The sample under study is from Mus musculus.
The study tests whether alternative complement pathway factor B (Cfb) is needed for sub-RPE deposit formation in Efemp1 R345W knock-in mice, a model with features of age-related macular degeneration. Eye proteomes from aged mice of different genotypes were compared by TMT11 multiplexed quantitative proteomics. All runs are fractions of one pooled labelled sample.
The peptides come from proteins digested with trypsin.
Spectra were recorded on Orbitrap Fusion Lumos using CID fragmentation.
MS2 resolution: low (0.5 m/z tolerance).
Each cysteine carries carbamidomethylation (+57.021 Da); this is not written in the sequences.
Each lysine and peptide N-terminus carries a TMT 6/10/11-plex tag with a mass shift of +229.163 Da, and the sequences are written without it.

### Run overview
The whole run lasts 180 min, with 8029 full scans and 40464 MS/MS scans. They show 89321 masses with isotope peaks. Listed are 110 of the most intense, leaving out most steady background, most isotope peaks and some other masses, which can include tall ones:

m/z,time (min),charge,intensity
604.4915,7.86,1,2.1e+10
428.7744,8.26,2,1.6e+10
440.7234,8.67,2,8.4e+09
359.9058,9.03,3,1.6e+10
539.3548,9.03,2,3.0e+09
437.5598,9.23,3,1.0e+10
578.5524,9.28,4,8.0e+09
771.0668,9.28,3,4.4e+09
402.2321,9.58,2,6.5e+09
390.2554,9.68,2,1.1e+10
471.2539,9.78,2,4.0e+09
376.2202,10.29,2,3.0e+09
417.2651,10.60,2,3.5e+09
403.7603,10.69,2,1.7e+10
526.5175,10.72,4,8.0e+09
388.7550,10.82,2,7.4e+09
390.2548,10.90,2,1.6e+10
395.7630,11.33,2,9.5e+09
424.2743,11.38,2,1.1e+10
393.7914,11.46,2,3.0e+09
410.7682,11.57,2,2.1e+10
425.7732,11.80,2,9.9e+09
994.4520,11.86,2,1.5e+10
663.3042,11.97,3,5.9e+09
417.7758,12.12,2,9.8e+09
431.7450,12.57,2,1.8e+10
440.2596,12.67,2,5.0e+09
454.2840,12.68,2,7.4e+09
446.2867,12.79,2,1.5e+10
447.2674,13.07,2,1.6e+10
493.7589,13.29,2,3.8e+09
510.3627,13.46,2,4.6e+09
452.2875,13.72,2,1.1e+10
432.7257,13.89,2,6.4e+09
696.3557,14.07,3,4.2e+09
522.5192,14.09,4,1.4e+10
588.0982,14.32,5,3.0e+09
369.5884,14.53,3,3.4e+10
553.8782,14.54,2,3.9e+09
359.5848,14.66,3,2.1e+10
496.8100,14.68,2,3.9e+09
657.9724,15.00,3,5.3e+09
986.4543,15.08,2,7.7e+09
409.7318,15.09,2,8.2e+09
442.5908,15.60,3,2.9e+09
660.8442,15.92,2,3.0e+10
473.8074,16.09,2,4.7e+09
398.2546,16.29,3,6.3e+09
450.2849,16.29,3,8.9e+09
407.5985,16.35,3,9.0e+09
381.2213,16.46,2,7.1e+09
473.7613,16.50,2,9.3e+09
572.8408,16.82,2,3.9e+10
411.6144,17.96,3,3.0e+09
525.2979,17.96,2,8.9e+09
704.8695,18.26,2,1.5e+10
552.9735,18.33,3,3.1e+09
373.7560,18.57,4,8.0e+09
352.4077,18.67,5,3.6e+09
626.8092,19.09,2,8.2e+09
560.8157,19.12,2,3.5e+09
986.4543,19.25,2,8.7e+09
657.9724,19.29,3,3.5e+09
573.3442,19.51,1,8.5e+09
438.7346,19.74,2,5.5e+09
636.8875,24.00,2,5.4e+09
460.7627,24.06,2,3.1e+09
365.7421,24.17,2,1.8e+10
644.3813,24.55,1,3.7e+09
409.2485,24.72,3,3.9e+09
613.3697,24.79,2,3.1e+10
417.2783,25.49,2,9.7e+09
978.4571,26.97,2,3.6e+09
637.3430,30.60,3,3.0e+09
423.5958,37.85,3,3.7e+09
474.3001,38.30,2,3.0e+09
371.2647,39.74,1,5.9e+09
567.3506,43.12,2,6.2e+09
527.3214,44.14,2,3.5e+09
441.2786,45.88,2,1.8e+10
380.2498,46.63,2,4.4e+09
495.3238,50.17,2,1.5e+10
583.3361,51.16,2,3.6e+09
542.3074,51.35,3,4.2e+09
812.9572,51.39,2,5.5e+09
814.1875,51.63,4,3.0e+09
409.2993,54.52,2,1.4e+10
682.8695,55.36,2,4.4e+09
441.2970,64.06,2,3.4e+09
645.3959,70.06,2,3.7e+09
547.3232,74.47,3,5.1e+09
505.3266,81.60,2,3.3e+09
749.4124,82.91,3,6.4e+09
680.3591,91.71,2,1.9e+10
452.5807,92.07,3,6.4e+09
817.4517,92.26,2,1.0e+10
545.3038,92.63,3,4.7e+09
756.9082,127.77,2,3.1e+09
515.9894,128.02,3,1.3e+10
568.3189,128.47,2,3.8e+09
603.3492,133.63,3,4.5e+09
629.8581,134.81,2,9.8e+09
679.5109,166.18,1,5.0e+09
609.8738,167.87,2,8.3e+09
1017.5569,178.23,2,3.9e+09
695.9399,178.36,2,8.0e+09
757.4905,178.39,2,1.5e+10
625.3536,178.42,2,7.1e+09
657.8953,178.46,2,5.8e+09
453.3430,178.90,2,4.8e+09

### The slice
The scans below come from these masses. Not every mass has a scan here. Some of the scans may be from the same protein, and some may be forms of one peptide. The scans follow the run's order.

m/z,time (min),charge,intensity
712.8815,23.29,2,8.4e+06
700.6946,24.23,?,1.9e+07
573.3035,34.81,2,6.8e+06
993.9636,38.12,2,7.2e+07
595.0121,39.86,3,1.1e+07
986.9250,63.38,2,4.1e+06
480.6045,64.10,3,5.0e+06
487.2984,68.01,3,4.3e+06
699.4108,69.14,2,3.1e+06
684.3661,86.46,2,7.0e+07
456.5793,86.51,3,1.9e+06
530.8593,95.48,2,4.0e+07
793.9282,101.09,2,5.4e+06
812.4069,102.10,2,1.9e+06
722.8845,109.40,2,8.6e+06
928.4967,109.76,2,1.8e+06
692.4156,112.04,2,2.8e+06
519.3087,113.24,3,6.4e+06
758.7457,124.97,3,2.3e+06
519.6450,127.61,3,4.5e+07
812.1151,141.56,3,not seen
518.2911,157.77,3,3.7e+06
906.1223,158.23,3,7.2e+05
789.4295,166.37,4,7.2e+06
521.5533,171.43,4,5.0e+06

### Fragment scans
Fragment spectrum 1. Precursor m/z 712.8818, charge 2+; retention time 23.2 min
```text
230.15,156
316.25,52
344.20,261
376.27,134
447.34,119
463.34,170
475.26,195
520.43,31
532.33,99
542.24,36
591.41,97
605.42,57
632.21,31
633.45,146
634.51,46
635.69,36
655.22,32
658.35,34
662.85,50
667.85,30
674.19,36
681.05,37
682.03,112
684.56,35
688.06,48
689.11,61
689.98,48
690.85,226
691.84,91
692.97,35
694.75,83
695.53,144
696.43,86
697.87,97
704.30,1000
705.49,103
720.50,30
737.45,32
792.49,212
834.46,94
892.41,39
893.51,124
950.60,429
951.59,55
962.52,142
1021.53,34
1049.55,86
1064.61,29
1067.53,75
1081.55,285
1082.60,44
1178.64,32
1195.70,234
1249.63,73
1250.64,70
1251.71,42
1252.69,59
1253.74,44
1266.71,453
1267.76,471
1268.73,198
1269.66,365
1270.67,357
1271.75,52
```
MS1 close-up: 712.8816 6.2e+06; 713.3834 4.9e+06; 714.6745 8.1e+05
Fragment annotation:
316.25	a1
344.20	b1
376.27	y1
447.34	a2
463.34	y2
475.26	b2
532.33	b3
591.41	y3
605.42	a4
633.45	b4
634.51	b4 M+1
704.30	p-H2O²⁺
705.49	y4
720.50	b5
792.49	y5
834.46	b6
893.51	y6
950.60	y7
951.59	y7 M+1
962.52	b7
1021.53	a8
1049.55	b8
1064.61	y8-NH3
1081.55	y8
1082.60	y8 M+1
Suggested sequence: NMGTSNQSK
Posterior probability: 99%
Alternative assignments: none found
From: Microtubule-associated protein (Map4, A0A0G2JFH2)

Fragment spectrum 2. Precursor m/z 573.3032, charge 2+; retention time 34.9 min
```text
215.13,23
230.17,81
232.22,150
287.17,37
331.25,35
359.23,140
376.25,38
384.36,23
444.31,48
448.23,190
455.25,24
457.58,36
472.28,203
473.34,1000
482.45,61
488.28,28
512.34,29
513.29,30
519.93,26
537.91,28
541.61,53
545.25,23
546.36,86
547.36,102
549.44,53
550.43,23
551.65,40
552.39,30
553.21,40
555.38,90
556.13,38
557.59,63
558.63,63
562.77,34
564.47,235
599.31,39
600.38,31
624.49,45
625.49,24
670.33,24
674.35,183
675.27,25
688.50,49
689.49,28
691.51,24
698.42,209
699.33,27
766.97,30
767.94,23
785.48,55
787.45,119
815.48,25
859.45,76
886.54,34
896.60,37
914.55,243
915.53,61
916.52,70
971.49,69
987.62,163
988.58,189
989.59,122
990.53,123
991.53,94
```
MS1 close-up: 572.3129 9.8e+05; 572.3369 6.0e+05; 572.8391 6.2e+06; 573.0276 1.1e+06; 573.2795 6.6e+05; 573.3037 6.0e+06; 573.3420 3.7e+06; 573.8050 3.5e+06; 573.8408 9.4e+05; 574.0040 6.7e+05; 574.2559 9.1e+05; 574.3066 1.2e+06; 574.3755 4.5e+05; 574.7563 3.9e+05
Fragment annotation:
215.13	y2-NH3
232.22	y2
331.25	a1
359.23	b1
444.31	a2
448.23	y4
472.28	b2
564.47	p-H2O²⁺
674.35	y6
675.27	y6 M+1
698.42	b4
699.33	b4 M+1
785.48	b5
787.45	y7
886.54	a6
914.55	b6
915.53	b6 M+1
971.49	b7
Suggested sequence: ELPESEGR
Posterior probability: 98%
Alternative assignments: none found
From: SH2 domain-containing protein 5 (Sh2d5, Q8JZW5)

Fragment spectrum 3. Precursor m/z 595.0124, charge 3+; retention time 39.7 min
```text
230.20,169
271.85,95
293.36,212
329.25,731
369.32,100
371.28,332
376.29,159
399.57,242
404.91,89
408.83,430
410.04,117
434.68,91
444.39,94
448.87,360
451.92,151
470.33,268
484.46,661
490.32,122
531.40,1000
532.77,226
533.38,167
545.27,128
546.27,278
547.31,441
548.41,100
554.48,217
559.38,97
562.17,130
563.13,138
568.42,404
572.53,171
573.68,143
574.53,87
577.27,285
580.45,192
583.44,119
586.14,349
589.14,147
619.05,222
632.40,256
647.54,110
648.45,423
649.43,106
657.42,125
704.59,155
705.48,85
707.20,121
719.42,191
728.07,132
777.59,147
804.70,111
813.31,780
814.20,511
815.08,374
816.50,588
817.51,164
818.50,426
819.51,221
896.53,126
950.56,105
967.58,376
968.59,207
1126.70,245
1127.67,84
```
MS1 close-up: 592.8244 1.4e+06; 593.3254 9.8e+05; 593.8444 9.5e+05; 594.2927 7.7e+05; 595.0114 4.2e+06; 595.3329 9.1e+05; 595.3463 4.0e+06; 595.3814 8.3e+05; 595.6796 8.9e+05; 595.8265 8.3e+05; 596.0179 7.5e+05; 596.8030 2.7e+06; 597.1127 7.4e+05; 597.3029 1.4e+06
Fragment annotation:
271.85	b3²⁺
329.25	b1
376.29	y1
408.83	y6²⁺
444.39	y7²⁺
448.87	b7²⁺
484.46	b8²⁺
490.32	y2
532.77	b9²⁺
547.31	y3
548.41	y3 M+1
559.38	b10-H2O²⁺
568.42	b10²⁺
589.14	p-H2O³⁺
619.05	b11²⁺
647.54	b12²⁺
648.45	y4
649.43	y4 M+1
657.42	b4
704.59	b13²⁺
719.42	y5
728.07	y13²⁺
816.50	y6
817.51	y6 M+1
896.53	b7
967.58	b8
968.59	b8 M+1
1126.70	y10
1127.67	y10 M+1
Suggested sequence: VGRDPAAAPATGNK
Posterior probability: 99%
Alternative assignments: none found
From: 2-oxoglutarate dehydrogenase-like, mitochondrial (Ogdhl, E9Q7L0)

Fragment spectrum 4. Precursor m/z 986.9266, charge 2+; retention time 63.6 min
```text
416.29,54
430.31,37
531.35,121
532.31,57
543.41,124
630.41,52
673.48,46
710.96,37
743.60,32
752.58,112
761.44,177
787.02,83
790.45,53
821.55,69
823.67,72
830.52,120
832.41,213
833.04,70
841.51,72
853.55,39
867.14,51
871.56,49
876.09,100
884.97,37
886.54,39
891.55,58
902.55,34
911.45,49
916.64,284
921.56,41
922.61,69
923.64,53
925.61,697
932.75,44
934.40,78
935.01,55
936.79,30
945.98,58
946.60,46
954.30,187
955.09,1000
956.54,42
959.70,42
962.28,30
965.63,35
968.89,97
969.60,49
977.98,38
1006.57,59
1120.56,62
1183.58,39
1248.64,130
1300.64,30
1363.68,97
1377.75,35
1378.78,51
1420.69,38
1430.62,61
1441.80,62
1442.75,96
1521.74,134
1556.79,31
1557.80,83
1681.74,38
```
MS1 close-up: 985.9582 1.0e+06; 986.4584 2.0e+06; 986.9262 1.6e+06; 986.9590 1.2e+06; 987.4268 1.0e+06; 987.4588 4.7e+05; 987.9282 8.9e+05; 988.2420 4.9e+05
Fragment annotation:
430.31	b2
543.41	b3
630.41	b4
790.45	b5
891.55	b6
977.98	p-H2O²⁺
1006.57	b7
1120.56	b8
1183.58	y11
1248.64	b9
1363.68	b10
1420.69	b11
1430.62	y13
1521.74	b12
1681.74	b13
Suggested sequence: AEISCTDNQDGTCSVS
Posterior probability: 90%
Alternative assignments: none found
From: Filamin-A (Flna, Q8BTM8)

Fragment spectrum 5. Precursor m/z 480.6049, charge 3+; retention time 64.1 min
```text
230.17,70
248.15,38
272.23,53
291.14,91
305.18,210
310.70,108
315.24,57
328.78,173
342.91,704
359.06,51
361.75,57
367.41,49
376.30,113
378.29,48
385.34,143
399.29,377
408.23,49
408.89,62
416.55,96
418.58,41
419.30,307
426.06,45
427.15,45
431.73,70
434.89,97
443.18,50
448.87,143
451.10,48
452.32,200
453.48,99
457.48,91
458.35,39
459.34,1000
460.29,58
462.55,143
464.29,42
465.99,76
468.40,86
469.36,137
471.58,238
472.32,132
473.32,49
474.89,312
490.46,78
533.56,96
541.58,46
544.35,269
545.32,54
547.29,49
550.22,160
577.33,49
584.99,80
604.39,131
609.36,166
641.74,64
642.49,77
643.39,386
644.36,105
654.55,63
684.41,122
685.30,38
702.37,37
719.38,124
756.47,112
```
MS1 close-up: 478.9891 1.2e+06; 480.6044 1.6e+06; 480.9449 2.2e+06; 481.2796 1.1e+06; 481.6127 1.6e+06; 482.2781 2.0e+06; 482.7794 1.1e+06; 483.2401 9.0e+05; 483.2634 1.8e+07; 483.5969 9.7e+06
Fragment annotation:
272.23	y2
342.91	b4²⁺
399.29	b5²⁺
448.87	b6²⁺
472.32	b2-H2O
473.32	b2-H2O M+1
474.89	p-H2O³⁺
490.46	b2
544.35	y5
545.32	y5 M+1
547.29	b3
584.99	b9²⁺
643.39	y6
644.36	y6 M+1
684.41	b4
685.30	b4 M+1
756.47	y7
Suggested sequence: M(ox)LGHLVSNAPR
Posterior probability: 98%
Alternative assignments: none found
From: Serine/threonine-protein kinase mTOR (Mtor, Q9JLN9)

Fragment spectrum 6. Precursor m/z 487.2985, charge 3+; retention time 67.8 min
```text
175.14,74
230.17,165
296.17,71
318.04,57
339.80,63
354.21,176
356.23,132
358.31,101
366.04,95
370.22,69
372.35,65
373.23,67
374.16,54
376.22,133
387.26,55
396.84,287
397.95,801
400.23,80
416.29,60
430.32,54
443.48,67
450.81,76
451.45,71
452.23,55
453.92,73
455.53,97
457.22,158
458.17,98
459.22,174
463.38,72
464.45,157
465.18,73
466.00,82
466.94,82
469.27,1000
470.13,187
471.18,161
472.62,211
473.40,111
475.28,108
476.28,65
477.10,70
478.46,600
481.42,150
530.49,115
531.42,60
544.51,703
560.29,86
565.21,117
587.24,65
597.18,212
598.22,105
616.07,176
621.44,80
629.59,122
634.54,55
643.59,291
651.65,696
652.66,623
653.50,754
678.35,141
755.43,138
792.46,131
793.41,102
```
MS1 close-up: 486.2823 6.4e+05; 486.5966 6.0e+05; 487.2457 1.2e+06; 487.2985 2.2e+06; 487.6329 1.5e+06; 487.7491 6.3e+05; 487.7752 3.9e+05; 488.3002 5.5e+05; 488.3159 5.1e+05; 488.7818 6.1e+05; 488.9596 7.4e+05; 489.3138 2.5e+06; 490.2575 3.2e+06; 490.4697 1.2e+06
Fragment annotation:
175.14	y1
356.23	y3-NH3
366.04	y4²⁺ or b5²⁺
372.35	a2
373.23	y3
400.23	b2
450.81	y6²⁺
481.42	p-H2O³⁺
544.51	b6²⁺
560.29	b3
643.59	b8²⁺
Suggested sequence: GLCVAKPTR
Posterior probability: 90%
Alternative assignments: none found
From: Complement C4-A (C4a, A0AAQ4VMX2) (or a close relative)

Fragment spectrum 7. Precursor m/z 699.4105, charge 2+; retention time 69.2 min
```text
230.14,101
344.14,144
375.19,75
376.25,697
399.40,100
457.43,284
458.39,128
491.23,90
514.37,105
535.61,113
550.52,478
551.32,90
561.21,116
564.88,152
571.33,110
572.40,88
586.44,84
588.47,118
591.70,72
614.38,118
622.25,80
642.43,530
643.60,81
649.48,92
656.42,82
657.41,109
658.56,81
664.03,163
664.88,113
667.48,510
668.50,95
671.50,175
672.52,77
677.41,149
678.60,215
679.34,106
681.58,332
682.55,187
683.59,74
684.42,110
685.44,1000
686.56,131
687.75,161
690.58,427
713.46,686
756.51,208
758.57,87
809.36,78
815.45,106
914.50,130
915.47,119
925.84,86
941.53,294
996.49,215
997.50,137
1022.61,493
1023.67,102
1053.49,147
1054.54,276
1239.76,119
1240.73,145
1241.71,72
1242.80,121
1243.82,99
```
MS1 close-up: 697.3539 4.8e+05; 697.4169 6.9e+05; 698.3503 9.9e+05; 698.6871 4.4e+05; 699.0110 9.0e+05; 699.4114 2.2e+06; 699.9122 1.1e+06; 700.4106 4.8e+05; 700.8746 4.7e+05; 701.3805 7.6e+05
Fragment annotation:
344.14	b1
376.25	y1
457.43	b2
491.23	y2
514.37	b3
571.33	b4
588.47	y3
614.38	a5
642.43	b5
643.60	b5 M+1
667.48	y4-H2O
668.50	y4-H2O M+1
685.44	y4
686.56	y4 M+1
690.58	p-H2O²⁺
713.46	b6
756.51	y5
941.53	y8
1022.61	b9
1023.67	b9 M+1
1054.54	y9
Suggested sequence: NLGGAAPPDK
Posterior probability: 99%
Alternative assignments: none found
From: N-acetylated-alpha-linked acidic dipeptidase 2 (Naalad2, Q9CZR2)

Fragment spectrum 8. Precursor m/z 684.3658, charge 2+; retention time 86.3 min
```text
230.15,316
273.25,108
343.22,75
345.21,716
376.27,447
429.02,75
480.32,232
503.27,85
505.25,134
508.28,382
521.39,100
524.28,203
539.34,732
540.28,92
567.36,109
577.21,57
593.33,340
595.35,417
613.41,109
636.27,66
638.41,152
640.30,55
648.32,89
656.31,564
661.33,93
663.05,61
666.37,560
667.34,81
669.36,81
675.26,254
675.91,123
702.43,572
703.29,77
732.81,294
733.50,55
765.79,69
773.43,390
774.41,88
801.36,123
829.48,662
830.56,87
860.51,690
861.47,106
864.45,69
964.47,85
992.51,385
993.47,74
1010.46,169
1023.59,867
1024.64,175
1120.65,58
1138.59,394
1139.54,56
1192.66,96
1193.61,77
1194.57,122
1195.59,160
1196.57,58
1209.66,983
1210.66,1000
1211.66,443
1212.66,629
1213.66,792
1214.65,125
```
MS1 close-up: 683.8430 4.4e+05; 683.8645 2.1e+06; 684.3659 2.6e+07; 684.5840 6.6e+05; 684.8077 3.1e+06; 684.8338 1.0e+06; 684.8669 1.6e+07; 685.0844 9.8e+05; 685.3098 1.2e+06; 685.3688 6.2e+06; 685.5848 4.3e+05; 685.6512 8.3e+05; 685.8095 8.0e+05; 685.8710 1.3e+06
Fragment annotation:
345.21	b1
376.27	y1
480.32	a2
503.27	y6-H2O²⁺
508.28	b2
521.39	y2-H2O
539.34	y2
540.28	y2 M+1
567.36	a3
577.21	b3-H2O
595.35	b3
638.41	a4
648.32	b4-H2O
666.37	b4
667.34	b4 M+1
675.26	p-H2O²⁺
702.43	y3
703.29	y3 M+1
773.43	y4
774.41	y4 M+1
829.48	b5
830.56	b5 M+1
860.51	y5
861.47	y5 M+1
964.47	a6
992.51	b6
993.47	b6 M+1
1023.59	y6
1024.64	y6 M+1
Suggested sequence: DYSAYYK
Posterior probability: 99%
Alternative assignments: none found
From: Keratin, type I cytoskeletal 13 (Krt13, P08730) (or a close relative)

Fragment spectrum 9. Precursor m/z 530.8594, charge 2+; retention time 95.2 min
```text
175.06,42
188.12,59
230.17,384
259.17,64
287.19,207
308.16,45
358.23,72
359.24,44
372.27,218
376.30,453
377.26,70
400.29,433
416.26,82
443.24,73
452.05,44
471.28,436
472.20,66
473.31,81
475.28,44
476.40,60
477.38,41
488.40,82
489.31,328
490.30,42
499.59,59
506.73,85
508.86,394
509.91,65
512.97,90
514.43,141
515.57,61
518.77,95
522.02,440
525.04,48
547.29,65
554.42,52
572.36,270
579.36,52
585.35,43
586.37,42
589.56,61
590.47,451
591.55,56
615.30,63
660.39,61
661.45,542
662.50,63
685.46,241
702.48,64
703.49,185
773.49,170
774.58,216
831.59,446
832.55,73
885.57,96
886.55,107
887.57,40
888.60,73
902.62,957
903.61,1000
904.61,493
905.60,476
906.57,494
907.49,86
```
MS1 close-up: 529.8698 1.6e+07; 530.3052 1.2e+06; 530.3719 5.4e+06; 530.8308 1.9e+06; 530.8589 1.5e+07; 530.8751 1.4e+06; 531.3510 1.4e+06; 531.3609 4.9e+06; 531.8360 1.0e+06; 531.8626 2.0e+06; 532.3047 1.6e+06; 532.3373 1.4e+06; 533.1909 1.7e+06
Fragment annotation:
175.06	y1
259.17	a1
287.19	b1
372.27	a2
400.29	b2
514.43	y4
515.57	y4 M+1
522.02	p-H2O²⁺
547.29	b3
660.39	b4
661.45	y5
662.50	y5 M+1
773.49	b5
774.58	y6
886.55	b6
887.57	b6 M+1
Suggested sequence: GLFLLLR
Posterior probability: 98%
Alternative assignments: none found
From: von Willebrand factor A domain-containing protein 5B2 (Vwa5b2, Q3UR50) (or a close relative)

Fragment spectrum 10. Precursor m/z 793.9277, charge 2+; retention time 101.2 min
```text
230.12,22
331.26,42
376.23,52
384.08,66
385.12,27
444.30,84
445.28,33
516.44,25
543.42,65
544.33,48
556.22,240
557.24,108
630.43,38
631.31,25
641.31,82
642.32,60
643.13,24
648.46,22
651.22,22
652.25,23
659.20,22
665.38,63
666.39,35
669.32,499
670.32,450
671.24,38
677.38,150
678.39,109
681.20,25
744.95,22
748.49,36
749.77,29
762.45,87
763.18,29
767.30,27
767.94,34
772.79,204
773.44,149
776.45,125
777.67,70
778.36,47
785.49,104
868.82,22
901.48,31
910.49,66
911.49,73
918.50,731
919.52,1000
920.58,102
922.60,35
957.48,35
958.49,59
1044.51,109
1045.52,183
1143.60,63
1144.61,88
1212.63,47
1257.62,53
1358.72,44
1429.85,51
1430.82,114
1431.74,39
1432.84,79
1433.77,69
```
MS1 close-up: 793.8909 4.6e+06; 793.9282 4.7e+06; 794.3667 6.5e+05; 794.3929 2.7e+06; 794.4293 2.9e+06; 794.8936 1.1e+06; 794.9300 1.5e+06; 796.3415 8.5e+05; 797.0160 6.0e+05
Fragment annotation:
331.26	b1
376.23	y1
444.30	b2
445.28	b2 M+1
543.42	b3
630.43	b4
648.46	y3-NH3
665.38	y3
666.39	y3 M+1
776.45	y4-H2O or b5-NH3
922.60	b6
957.48	y5
1044.51	y6
1143.60	y7
Suggested sequence: TLVSYECEK
Posterior probability: 90%
Alternative assignments: none found
From: Putative nucleotidyltransferase MAB21L1 (Mab21l1, O70299)

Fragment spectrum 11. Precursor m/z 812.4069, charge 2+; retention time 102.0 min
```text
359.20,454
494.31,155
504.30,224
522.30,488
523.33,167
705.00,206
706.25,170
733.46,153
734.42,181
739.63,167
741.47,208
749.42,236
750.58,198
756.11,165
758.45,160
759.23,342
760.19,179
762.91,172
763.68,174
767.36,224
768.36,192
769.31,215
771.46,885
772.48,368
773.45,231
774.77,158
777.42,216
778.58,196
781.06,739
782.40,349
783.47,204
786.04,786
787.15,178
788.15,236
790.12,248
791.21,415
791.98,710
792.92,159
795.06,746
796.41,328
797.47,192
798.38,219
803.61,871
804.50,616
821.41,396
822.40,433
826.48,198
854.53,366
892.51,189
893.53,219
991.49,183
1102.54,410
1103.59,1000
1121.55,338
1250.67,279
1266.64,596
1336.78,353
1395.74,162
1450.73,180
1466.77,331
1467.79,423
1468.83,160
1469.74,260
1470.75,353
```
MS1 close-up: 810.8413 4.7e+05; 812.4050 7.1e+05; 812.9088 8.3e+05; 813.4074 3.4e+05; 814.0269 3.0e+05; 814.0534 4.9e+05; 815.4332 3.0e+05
Fragment annotation:
359.20	b1
494.31	a2
504.30	y4 or b2-H2O
522.30	b2
523.33	b2 M+1
706.25	b4
803.61	p-H2O²⁺
821.41	b5
892.51	b6
991.49	b7
1102.54	y10
Suggested sequence: EYPSDAVEEVTR
Posterior probability: 99%
Alternative assignments: none found
From: Inter alpha-trypsin inhibitor, heavy chain 4 (Itih4, A6X935)

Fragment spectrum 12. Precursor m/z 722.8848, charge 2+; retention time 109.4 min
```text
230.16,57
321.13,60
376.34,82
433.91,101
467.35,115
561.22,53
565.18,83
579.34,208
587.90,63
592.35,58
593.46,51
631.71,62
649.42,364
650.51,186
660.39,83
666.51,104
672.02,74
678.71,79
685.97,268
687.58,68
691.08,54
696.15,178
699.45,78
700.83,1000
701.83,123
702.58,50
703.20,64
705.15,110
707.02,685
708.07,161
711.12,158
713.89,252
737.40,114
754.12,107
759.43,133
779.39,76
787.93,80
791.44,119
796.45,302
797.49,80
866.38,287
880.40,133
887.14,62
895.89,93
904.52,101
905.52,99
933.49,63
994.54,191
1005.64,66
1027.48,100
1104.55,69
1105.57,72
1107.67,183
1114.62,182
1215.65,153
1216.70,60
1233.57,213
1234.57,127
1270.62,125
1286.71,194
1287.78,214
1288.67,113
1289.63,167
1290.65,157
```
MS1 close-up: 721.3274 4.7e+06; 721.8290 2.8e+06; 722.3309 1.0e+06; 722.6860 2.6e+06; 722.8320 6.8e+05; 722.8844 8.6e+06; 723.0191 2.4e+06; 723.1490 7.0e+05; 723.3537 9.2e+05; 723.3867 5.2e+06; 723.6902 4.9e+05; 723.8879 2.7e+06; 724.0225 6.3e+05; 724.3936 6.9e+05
Fragment annotation:
321.13	y2-NH3
561.22	y4-H2O
565.18	b3
579.34	y4
713.89	p-H2O²⁺
737.40	b5
779.39	y6
866.38	b6
880.40	y7
994.54	b7
1027.48	y8
1107.67	b8
1114.62	y9
1270.62	b9
Suggested sequence: TSFTAEQLYR
Posterior probability: 99%
Alternative assignments: none found
From: Ventral anterior homeobox 1 (Vax1, Q2NKI2) (or a close relative)

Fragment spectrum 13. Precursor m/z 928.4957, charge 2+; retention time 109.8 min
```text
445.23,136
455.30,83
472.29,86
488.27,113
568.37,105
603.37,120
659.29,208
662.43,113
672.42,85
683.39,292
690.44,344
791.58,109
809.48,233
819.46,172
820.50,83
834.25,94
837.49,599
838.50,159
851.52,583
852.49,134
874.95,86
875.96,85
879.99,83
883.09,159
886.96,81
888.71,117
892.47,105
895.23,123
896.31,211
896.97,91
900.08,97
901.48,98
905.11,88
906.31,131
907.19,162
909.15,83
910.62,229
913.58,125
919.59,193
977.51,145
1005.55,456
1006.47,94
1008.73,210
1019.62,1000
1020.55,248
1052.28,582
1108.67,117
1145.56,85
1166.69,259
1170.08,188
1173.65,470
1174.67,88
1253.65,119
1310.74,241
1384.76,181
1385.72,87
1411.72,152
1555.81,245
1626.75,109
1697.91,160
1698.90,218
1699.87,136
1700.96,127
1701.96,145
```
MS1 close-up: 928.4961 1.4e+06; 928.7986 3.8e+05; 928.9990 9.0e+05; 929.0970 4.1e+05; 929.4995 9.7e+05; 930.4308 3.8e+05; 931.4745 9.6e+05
Fragment annotation:
445.23	b3
455.30	y4-NH3
472.29	y4
568.37	y5-H2O
603.37	b5
662.43	a6
672.42	b6-H2O
683.39	y6
690.44	b6
809.48	a7
819.46	b7-H2O
820.50	b7-H2O M+1
837.49	b7
838.50	b7 M+1
851.52	y8
852.49	y8 M+1
919.59	p-H2O²⁺
1005.55	b9
1006.47	b9 M+1
1019.62	y10
1020.55	y10 M+1
1166.69	y11
1173.65	b11
1174.67	b11 M+1
1253.65	y12
1310.74	y13
1384.76	b13
1385.72	b13 M+1
1411.72	y14
1555.81	y16
Suggested sequence: AGSTGSFPAPAPNPSLR
Posterior probability: 99%
Alternative assignments: none found
From: SURP and G-patch domain-containing protein 1 (Sugp1, Q8CH02)

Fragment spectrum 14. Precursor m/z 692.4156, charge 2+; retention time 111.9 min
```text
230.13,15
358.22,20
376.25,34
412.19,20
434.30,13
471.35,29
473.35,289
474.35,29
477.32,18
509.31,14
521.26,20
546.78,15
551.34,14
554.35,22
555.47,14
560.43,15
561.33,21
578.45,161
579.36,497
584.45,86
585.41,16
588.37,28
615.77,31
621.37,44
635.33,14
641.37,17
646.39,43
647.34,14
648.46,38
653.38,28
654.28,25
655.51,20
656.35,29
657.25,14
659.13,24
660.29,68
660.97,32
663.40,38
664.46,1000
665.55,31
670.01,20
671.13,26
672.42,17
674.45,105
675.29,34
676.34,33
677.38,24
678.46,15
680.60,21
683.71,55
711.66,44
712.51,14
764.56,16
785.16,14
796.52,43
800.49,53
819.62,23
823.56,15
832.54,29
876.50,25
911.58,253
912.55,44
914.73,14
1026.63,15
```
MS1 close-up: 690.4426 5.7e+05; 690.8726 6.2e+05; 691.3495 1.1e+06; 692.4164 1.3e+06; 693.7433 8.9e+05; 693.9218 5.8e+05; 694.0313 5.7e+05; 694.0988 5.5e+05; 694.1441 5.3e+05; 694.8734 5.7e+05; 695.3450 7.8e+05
Fragment annotation:
376.25	y1
471.35	b2
473.35	y2
474.35	y2 M+1
584.45	b3
585.41	b3 M+1
588.37	y3
663.40	b4-H2O
664.46	b4-NH3
665.55	b4-NH3 M+1
796.52	b5
800.49	y5
911.58	b6
912.55	b6 M+1
Suggested sequence: QLLPDDPK
Posterior probability: 95%
Alternative assignments: none found
From: Zinc finger FYVE domain-containing protein 16 (Zfyve16, Q80U44)

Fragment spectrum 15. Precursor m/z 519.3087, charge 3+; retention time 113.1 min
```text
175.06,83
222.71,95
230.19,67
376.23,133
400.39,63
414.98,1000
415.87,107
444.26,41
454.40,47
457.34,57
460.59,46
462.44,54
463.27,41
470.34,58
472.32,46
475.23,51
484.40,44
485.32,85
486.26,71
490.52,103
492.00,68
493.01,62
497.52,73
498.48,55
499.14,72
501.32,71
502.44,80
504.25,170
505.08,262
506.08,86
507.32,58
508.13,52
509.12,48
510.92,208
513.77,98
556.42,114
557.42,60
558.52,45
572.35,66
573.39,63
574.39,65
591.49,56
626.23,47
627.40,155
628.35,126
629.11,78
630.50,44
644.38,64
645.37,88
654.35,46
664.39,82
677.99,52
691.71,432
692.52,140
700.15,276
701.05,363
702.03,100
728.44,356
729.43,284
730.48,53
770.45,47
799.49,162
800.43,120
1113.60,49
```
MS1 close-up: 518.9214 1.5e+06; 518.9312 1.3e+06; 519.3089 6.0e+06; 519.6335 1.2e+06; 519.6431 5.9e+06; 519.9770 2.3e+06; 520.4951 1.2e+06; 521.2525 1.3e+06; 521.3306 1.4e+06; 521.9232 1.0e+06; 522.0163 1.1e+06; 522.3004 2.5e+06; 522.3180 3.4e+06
Fragment annotation:
175.06	y1
222.71	y3²⁺
400.39	b7²⁺
414.98	y7²⁺
444.26	y3
472.32	y8²⁺
485.32	b3
556.42	b4
627.40	y5-NH3
644.38	y5
691.71	b12²⁺
728.44	b6
799.49	b7
Suggested sequence: ALAAGDAIAEIRR
Posterior probability: 99%
Alternative assignments: none found
From: Dual specificity protein phosphatase 23 (Dusp23, Q6NT99)

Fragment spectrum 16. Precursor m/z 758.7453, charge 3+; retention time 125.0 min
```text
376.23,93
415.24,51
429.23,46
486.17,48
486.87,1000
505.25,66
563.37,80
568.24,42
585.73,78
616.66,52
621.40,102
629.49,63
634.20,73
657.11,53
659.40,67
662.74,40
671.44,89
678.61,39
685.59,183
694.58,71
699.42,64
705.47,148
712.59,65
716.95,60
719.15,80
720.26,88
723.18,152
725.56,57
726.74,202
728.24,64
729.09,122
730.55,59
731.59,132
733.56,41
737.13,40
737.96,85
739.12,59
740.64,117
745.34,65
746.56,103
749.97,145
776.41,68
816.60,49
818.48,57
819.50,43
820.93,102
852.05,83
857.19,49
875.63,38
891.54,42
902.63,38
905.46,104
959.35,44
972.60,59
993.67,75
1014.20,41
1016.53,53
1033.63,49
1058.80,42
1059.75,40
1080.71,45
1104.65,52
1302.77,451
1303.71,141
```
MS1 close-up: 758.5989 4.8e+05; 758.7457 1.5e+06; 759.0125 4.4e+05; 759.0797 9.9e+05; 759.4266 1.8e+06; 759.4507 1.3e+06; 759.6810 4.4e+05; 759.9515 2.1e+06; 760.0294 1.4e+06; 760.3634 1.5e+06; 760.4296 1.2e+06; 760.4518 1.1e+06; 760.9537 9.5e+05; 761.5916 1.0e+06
Fragment annotation:
486.87	b6²⁺
563.37	y5
621.40	b9²⁺
685.59	b10²⁺
705.47	y7
720.26	b11-H2O²⁺ or b11-NH3²⁺
729.09	b11²⁺
818.48	y8
820.93	b13²⁺
905.46	y9
972.60	b6
1033.63	y10
1104.65	y11
1302.77	y13
1303.71	y13 M+1
Suggested sequence: LRETQDPTAQSLAASLSTR
Posterior probability: 99%
Alternative assignments: none found
From: von Willebrand factor A domain-containing protein 8 (Vwa8, Q8CC88)

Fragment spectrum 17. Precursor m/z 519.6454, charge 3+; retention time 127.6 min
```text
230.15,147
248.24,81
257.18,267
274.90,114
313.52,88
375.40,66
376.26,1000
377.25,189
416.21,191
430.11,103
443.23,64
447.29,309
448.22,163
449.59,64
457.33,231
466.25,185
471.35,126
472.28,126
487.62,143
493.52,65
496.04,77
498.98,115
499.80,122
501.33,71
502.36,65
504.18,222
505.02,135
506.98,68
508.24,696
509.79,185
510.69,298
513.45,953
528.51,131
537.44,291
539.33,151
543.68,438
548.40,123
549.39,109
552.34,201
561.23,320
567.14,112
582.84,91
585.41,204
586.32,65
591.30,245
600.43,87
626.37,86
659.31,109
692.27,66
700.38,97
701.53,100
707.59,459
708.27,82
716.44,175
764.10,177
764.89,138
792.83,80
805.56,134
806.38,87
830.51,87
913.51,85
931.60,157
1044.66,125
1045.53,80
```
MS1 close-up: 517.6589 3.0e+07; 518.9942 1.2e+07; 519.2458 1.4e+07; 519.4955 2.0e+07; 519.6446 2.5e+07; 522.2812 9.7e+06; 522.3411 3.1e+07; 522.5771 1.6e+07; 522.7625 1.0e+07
Fragment annotation:
257.18	y2²⁺
376.26	y1
377.25	y1 M+1
457.33	b6-H2O²⁺
466.25	b6²⁺
472.28	b2
513.45	y2
543.68	y7²⁺
585.41	b3
586.32	b3 M+1
626.37	y3
716.44	b4
830.51	b5
913.51	b6-H2O
931.60	b6
1044.66	b7
1045.53	b7 M+1
Suggested sequence: EILMNTLHK
Posterior probability: 99%
Alternative assignments: none found
From: von Willebrand factor A domain-containing protein 8 (Vwa8, Q8CC88)

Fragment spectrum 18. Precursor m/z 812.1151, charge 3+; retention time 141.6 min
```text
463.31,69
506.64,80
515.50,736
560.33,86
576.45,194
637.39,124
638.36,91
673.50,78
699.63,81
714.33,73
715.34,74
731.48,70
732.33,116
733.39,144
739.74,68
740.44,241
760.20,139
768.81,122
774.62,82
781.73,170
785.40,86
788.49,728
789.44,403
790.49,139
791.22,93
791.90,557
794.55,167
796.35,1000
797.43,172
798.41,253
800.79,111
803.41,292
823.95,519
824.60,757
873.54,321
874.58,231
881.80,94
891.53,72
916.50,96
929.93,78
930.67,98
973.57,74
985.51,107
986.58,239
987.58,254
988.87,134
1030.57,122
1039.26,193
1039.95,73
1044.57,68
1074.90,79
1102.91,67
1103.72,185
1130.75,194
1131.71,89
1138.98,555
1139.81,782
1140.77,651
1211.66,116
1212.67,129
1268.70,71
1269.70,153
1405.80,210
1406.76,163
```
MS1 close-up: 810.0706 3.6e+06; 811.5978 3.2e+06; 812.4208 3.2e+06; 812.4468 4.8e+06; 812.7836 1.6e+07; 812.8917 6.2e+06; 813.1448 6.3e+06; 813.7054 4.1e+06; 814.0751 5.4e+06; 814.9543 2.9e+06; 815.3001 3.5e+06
Fragment annotation:
463.31	y2
515.50	y7²⁺
560.33	b4
576.45	y3
673.50	b5
731.48	y11²⁺
760.20	y12²⁺
781.73	b14²⁺
788.49	b6
789.44	b6 M+1
823.95	y14²⁺
873.54	y6
874.58	y6 M+1
881.80	y15²⁺
916.50	b8
929.93	b17²⁺
973.57	b9
986.58	b18²⁺
988.87	y17²⁺
1039.26	y18²⁺
1074.90	y19²⁺
1405.80	b13
1406.76	b13 M+1
Suggested sequence: GATTIDGAGFGIDRPAELSK
Posterior probability: 99%
Alternative assignments: none found
From: SURP and G-patch domain-containing protein 1 (Sugp1, Q8CH02)

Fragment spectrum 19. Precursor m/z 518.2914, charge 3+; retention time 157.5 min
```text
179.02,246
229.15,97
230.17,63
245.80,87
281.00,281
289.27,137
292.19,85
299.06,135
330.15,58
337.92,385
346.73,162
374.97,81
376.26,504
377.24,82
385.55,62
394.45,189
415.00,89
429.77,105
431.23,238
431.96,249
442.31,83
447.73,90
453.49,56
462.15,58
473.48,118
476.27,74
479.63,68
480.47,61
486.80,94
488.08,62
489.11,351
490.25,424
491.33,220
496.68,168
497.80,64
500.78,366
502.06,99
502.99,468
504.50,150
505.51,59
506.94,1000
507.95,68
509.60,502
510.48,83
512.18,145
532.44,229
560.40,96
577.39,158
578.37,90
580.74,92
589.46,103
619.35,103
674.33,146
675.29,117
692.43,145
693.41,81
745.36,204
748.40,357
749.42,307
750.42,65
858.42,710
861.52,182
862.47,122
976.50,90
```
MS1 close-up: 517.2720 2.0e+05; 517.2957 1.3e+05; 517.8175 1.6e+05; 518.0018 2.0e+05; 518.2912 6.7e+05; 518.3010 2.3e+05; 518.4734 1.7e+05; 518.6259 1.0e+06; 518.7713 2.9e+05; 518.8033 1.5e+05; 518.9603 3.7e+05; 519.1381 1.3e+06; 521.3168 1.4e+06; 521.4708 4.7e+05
Fragment annotation:
245.80	y2²⁺ or b2²⁺
289.27	y3²⁺
346.73	y4²⁺
374.97	b4²⁺
376.26	y1
377.24	y1 M+1
431.23	b5²⁺
489.11	b6²⁺
490.25	y2 or b2
532.44	y7²⁺ or b7²⁺
577.39	y3
589.46	b8²⁺
619.35	b3
674.33	y4-H2O
692.43	y4
693.41	y4 M+1
748.40	b4
861.52	b5
862.47	b5 M+1
976.50	b6
Suggested sequence: LFEELDSNK
Posterior probability: 99%
Alternative assignments: none found
From: Mitochondrial adenyl nucleotide antiporter SLC25A23 (Slc25a23, Q6GQS1)

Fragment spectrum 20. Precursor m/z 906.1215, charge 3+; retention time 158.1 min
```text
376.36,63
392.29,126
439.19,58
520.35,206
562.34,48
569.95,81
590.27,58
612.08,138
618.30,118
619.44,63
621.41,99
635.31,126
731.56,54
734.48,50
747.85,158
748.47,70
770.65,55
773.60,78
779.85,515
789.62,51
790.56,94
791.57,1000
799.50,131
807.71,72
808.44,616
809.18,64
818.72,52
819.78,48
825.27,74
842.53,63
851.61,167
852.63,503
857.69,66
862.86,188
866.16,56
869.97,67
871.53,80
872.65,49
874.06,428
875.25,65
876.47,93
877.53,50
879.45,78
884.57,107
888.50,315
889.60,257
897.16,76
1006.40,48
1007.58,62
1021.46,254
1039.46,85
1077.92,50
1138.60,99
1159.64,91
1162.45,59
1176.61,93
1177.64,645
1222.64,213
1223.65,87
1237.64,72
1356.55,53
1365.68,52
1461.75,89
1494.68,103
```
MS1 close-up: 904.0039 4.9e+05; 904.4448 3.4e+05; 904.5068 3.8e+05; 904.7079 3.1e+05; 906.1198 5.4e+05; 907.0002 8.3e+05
Fragment annotation:
376.36	y1
520.35	b8²⁺
562.34	y3
569.95	b9²⁺
612.08	y9²⁺
621.41	a4
731.56	y11-H2O²⁺
747.85	b12²⁺
790.56	y5
876.47	b7
877.53	b7 M+1
1006.40	y16²⁺
1021.46	b8-H2O
1039.46	b8
1077.92	b18²⁺
1138.60	b9
1177.64	y20-H2O²⁺
1222.64	y9
1223.65	y9 M+1
1237.64	b10
1365.68	b11
1461.75	y11-H2O
1494.68	b12
Suggested sequence: DGSCGVAYVVQEPGDYEVSVK
Posterior probability: 99%
Alternative assignments: none found
From: Filamin-A (Flna, Q8BTM8)

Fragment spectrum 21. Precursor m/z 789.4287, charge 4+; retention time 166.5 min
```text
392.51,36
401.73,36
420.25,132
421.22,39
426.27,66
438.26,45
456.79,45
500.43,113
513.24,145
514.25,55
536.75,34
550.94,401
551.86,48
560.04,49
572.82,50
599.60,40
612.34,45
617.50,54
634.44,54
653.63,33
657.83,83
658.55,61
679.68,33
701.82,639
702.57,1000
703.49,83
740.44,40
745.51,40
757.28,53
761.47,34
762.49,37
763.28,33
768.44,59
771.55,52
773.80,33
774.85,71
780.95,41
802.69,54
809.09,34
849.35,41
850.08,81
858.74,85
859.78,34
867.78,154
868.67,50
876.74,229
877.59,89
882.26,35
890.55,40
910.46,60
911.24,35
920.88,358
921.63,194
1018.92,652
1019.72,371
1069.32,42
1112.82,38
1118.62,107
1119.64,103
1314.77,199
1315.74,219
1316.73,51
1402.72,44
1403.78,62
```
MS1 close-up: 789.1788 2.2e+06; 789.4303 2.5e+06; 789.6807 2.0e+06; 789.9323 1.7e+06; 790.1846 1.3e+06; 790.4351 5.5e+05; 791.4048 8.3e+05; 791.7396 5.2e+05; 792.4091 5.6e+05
Fragment annotation:
426.27	y4
513.24	y5
514.25	y5 M+1
612.34	y6
657.83	b11²⁺
701.82	y13²⁺
740.44	y7
867.78	b16-H2O²⁺
876.74	b16²⁺
920.88	y18²⁺
1018.92	y20²⁺
1069.32	y21²⁺
1112.82	y22²⁺
1118.62	b9
1314.77	b11
1402.72	y13
Suggested sequence: AVTTVTQSTPVPGPSVPPPEELQVSPGPR picked at isotope +1
Posterior probability: 45%
Alternative assignments: AVTTVTQSTPVPGPSVPPPEELQ(deam)VSPGPR (25%)
The extra dalton could be deamidation or an isotope peak.
From: Host cell factor 1 (Hcfc1, Q61191), if the peptide is right

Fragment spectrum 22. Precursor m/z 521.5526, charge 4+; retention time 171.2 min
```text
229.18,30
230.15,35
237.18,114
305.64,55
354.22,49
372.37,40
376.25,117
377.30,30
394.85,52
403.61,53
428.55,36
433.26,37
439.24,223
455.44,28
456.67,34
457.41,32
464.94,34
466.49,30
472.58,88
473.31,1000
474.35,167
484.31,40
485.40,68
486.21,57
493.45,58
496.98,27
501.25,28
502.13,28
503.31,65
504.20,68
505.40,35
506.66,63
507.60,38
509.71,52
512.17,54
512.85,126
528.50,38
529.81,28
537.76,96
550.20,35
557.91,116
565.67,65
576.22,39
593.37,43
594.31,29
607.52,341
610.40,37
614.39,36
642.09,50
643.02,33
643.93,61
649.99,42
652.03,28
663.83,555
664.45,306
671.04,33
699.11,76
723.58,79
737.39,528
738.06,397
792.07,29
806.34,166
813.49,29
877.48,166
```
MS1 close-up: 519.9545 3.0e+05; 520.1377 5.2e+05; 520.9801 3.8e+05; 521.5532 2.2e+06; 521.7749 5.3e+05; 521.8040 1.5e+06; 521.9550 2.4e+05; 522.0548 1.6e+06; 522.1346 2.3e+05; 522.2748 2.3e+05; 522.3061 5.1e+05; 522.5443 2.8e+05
Fragment annotation:
237.18	y2²⁺
376.25	y1
377.30	y1 M+1
473.31	y2
474.35	y2 M+1
501.25	b2
537.76	b11³⁺
557.91	b7²⁺
607.52	b8²⁺
610.40	y3
663.83	b9²⁺
737.39	b10²⁺
806.34	b11²⁺
Suggested sequence: RDLEIEEVLFHPK
Posterior probability: 99%
Alternative assignments: none found
From: Complement factor B (Cfb, P04186)

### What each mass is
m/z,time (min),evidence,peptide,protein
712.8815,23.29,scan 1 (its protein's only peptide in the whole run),NMGTSNQSK,Map4 (rests on one peptide)
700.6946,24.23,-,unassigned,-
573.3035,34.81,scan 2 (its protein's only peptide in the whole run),ELPESEGR,Sh2d5 (rests on one peptide)
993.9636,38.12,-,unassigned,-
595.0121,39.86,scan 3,VGRDPAAAPATGNK,Ogdhl
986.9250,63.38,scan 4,AEISCTDNQDGTCSVS,Flna
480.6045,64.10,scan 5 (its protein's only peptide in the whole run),M(ox)LGHLVSNAPR,Mtor (rests on one peptide)
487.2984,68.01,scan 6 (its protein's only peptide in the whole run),GLCVAKPTR,C4a (or a close relative) (rests on one peptide)
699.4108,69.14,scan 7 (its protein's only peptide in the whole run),NLGGAAPPDK,Naalad2 (rests on one peptide)
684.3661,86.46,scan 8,DYSAYYK,Krt13 (or a close relative)
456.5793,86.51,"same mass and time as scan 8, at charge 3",DYSAYYK,Krt13 (or a close relative)
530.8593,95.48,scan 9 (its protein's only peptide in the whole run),GLFLLLR,Vwa5b2 (or a close relative) (rests on one peptide)
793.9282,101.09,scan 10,TLVSYECEK,Mab21l1
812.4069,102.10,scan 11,EYPSDAVEEVTR,Itih4
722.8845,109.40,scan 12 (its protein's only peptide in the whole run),TSFTAEQLYR,Vax1 (or a close relative) (rests on one peptide)
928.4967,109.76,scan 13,AGSTGSFPAPAPNPSLR,Sugp1
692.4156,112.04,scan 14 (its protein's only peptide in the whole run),QLLPDDPK,Zfyve16 (rests on one peptide)
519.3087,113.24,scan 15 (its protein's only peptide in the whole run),ALAAGDAIAEIRR,Dusp23 (rests on one peptide)
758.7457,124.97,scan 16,LRETQDPTAQSLAASLSTR,Vwa8
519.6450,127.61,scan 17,EILMNTLHK,Vwa8
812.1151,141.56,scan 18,GATTIDGAGFGIDRPAELSK,Sugp1
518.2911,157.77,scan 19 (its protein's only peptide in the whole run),LFEELDSNK,Slc25a23 (rests on one peptide)
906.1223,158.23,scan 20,DGSCGVAYVVQEPGDYEVSVK,Flna
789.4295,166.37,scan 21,AVTTVTQSTPVPGPSVPPPEELQVSPGPR picked at isotope +1 (only a guess),"Hcfc1, if the peptide is right"
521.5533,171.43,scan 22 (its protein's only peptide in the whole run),RDLEIEEVLFHPK,Cfb (rests on one peptide)

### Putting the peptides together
- Scans 4 and 20: 2 peptides of Filamin-A (Flna, Q8BTM8). These scans cover residues 1908-1923 and 2290-2310 of its 2647 residues.
- Scans 13 and 18: 2 peptides of SURP and G-patch domain-containing protein 1 (Sugp1, Q8CH02). These scans cover residues 317-333 and 593-612 of its 643 residues.
- Scans 16 and 17: 2 peptides of von Willebrand factor A domain-containing protein 8 (Vwa8, Q8CC88). These scans cover residues 641-659 and 1013-1021 of its 1905 residues.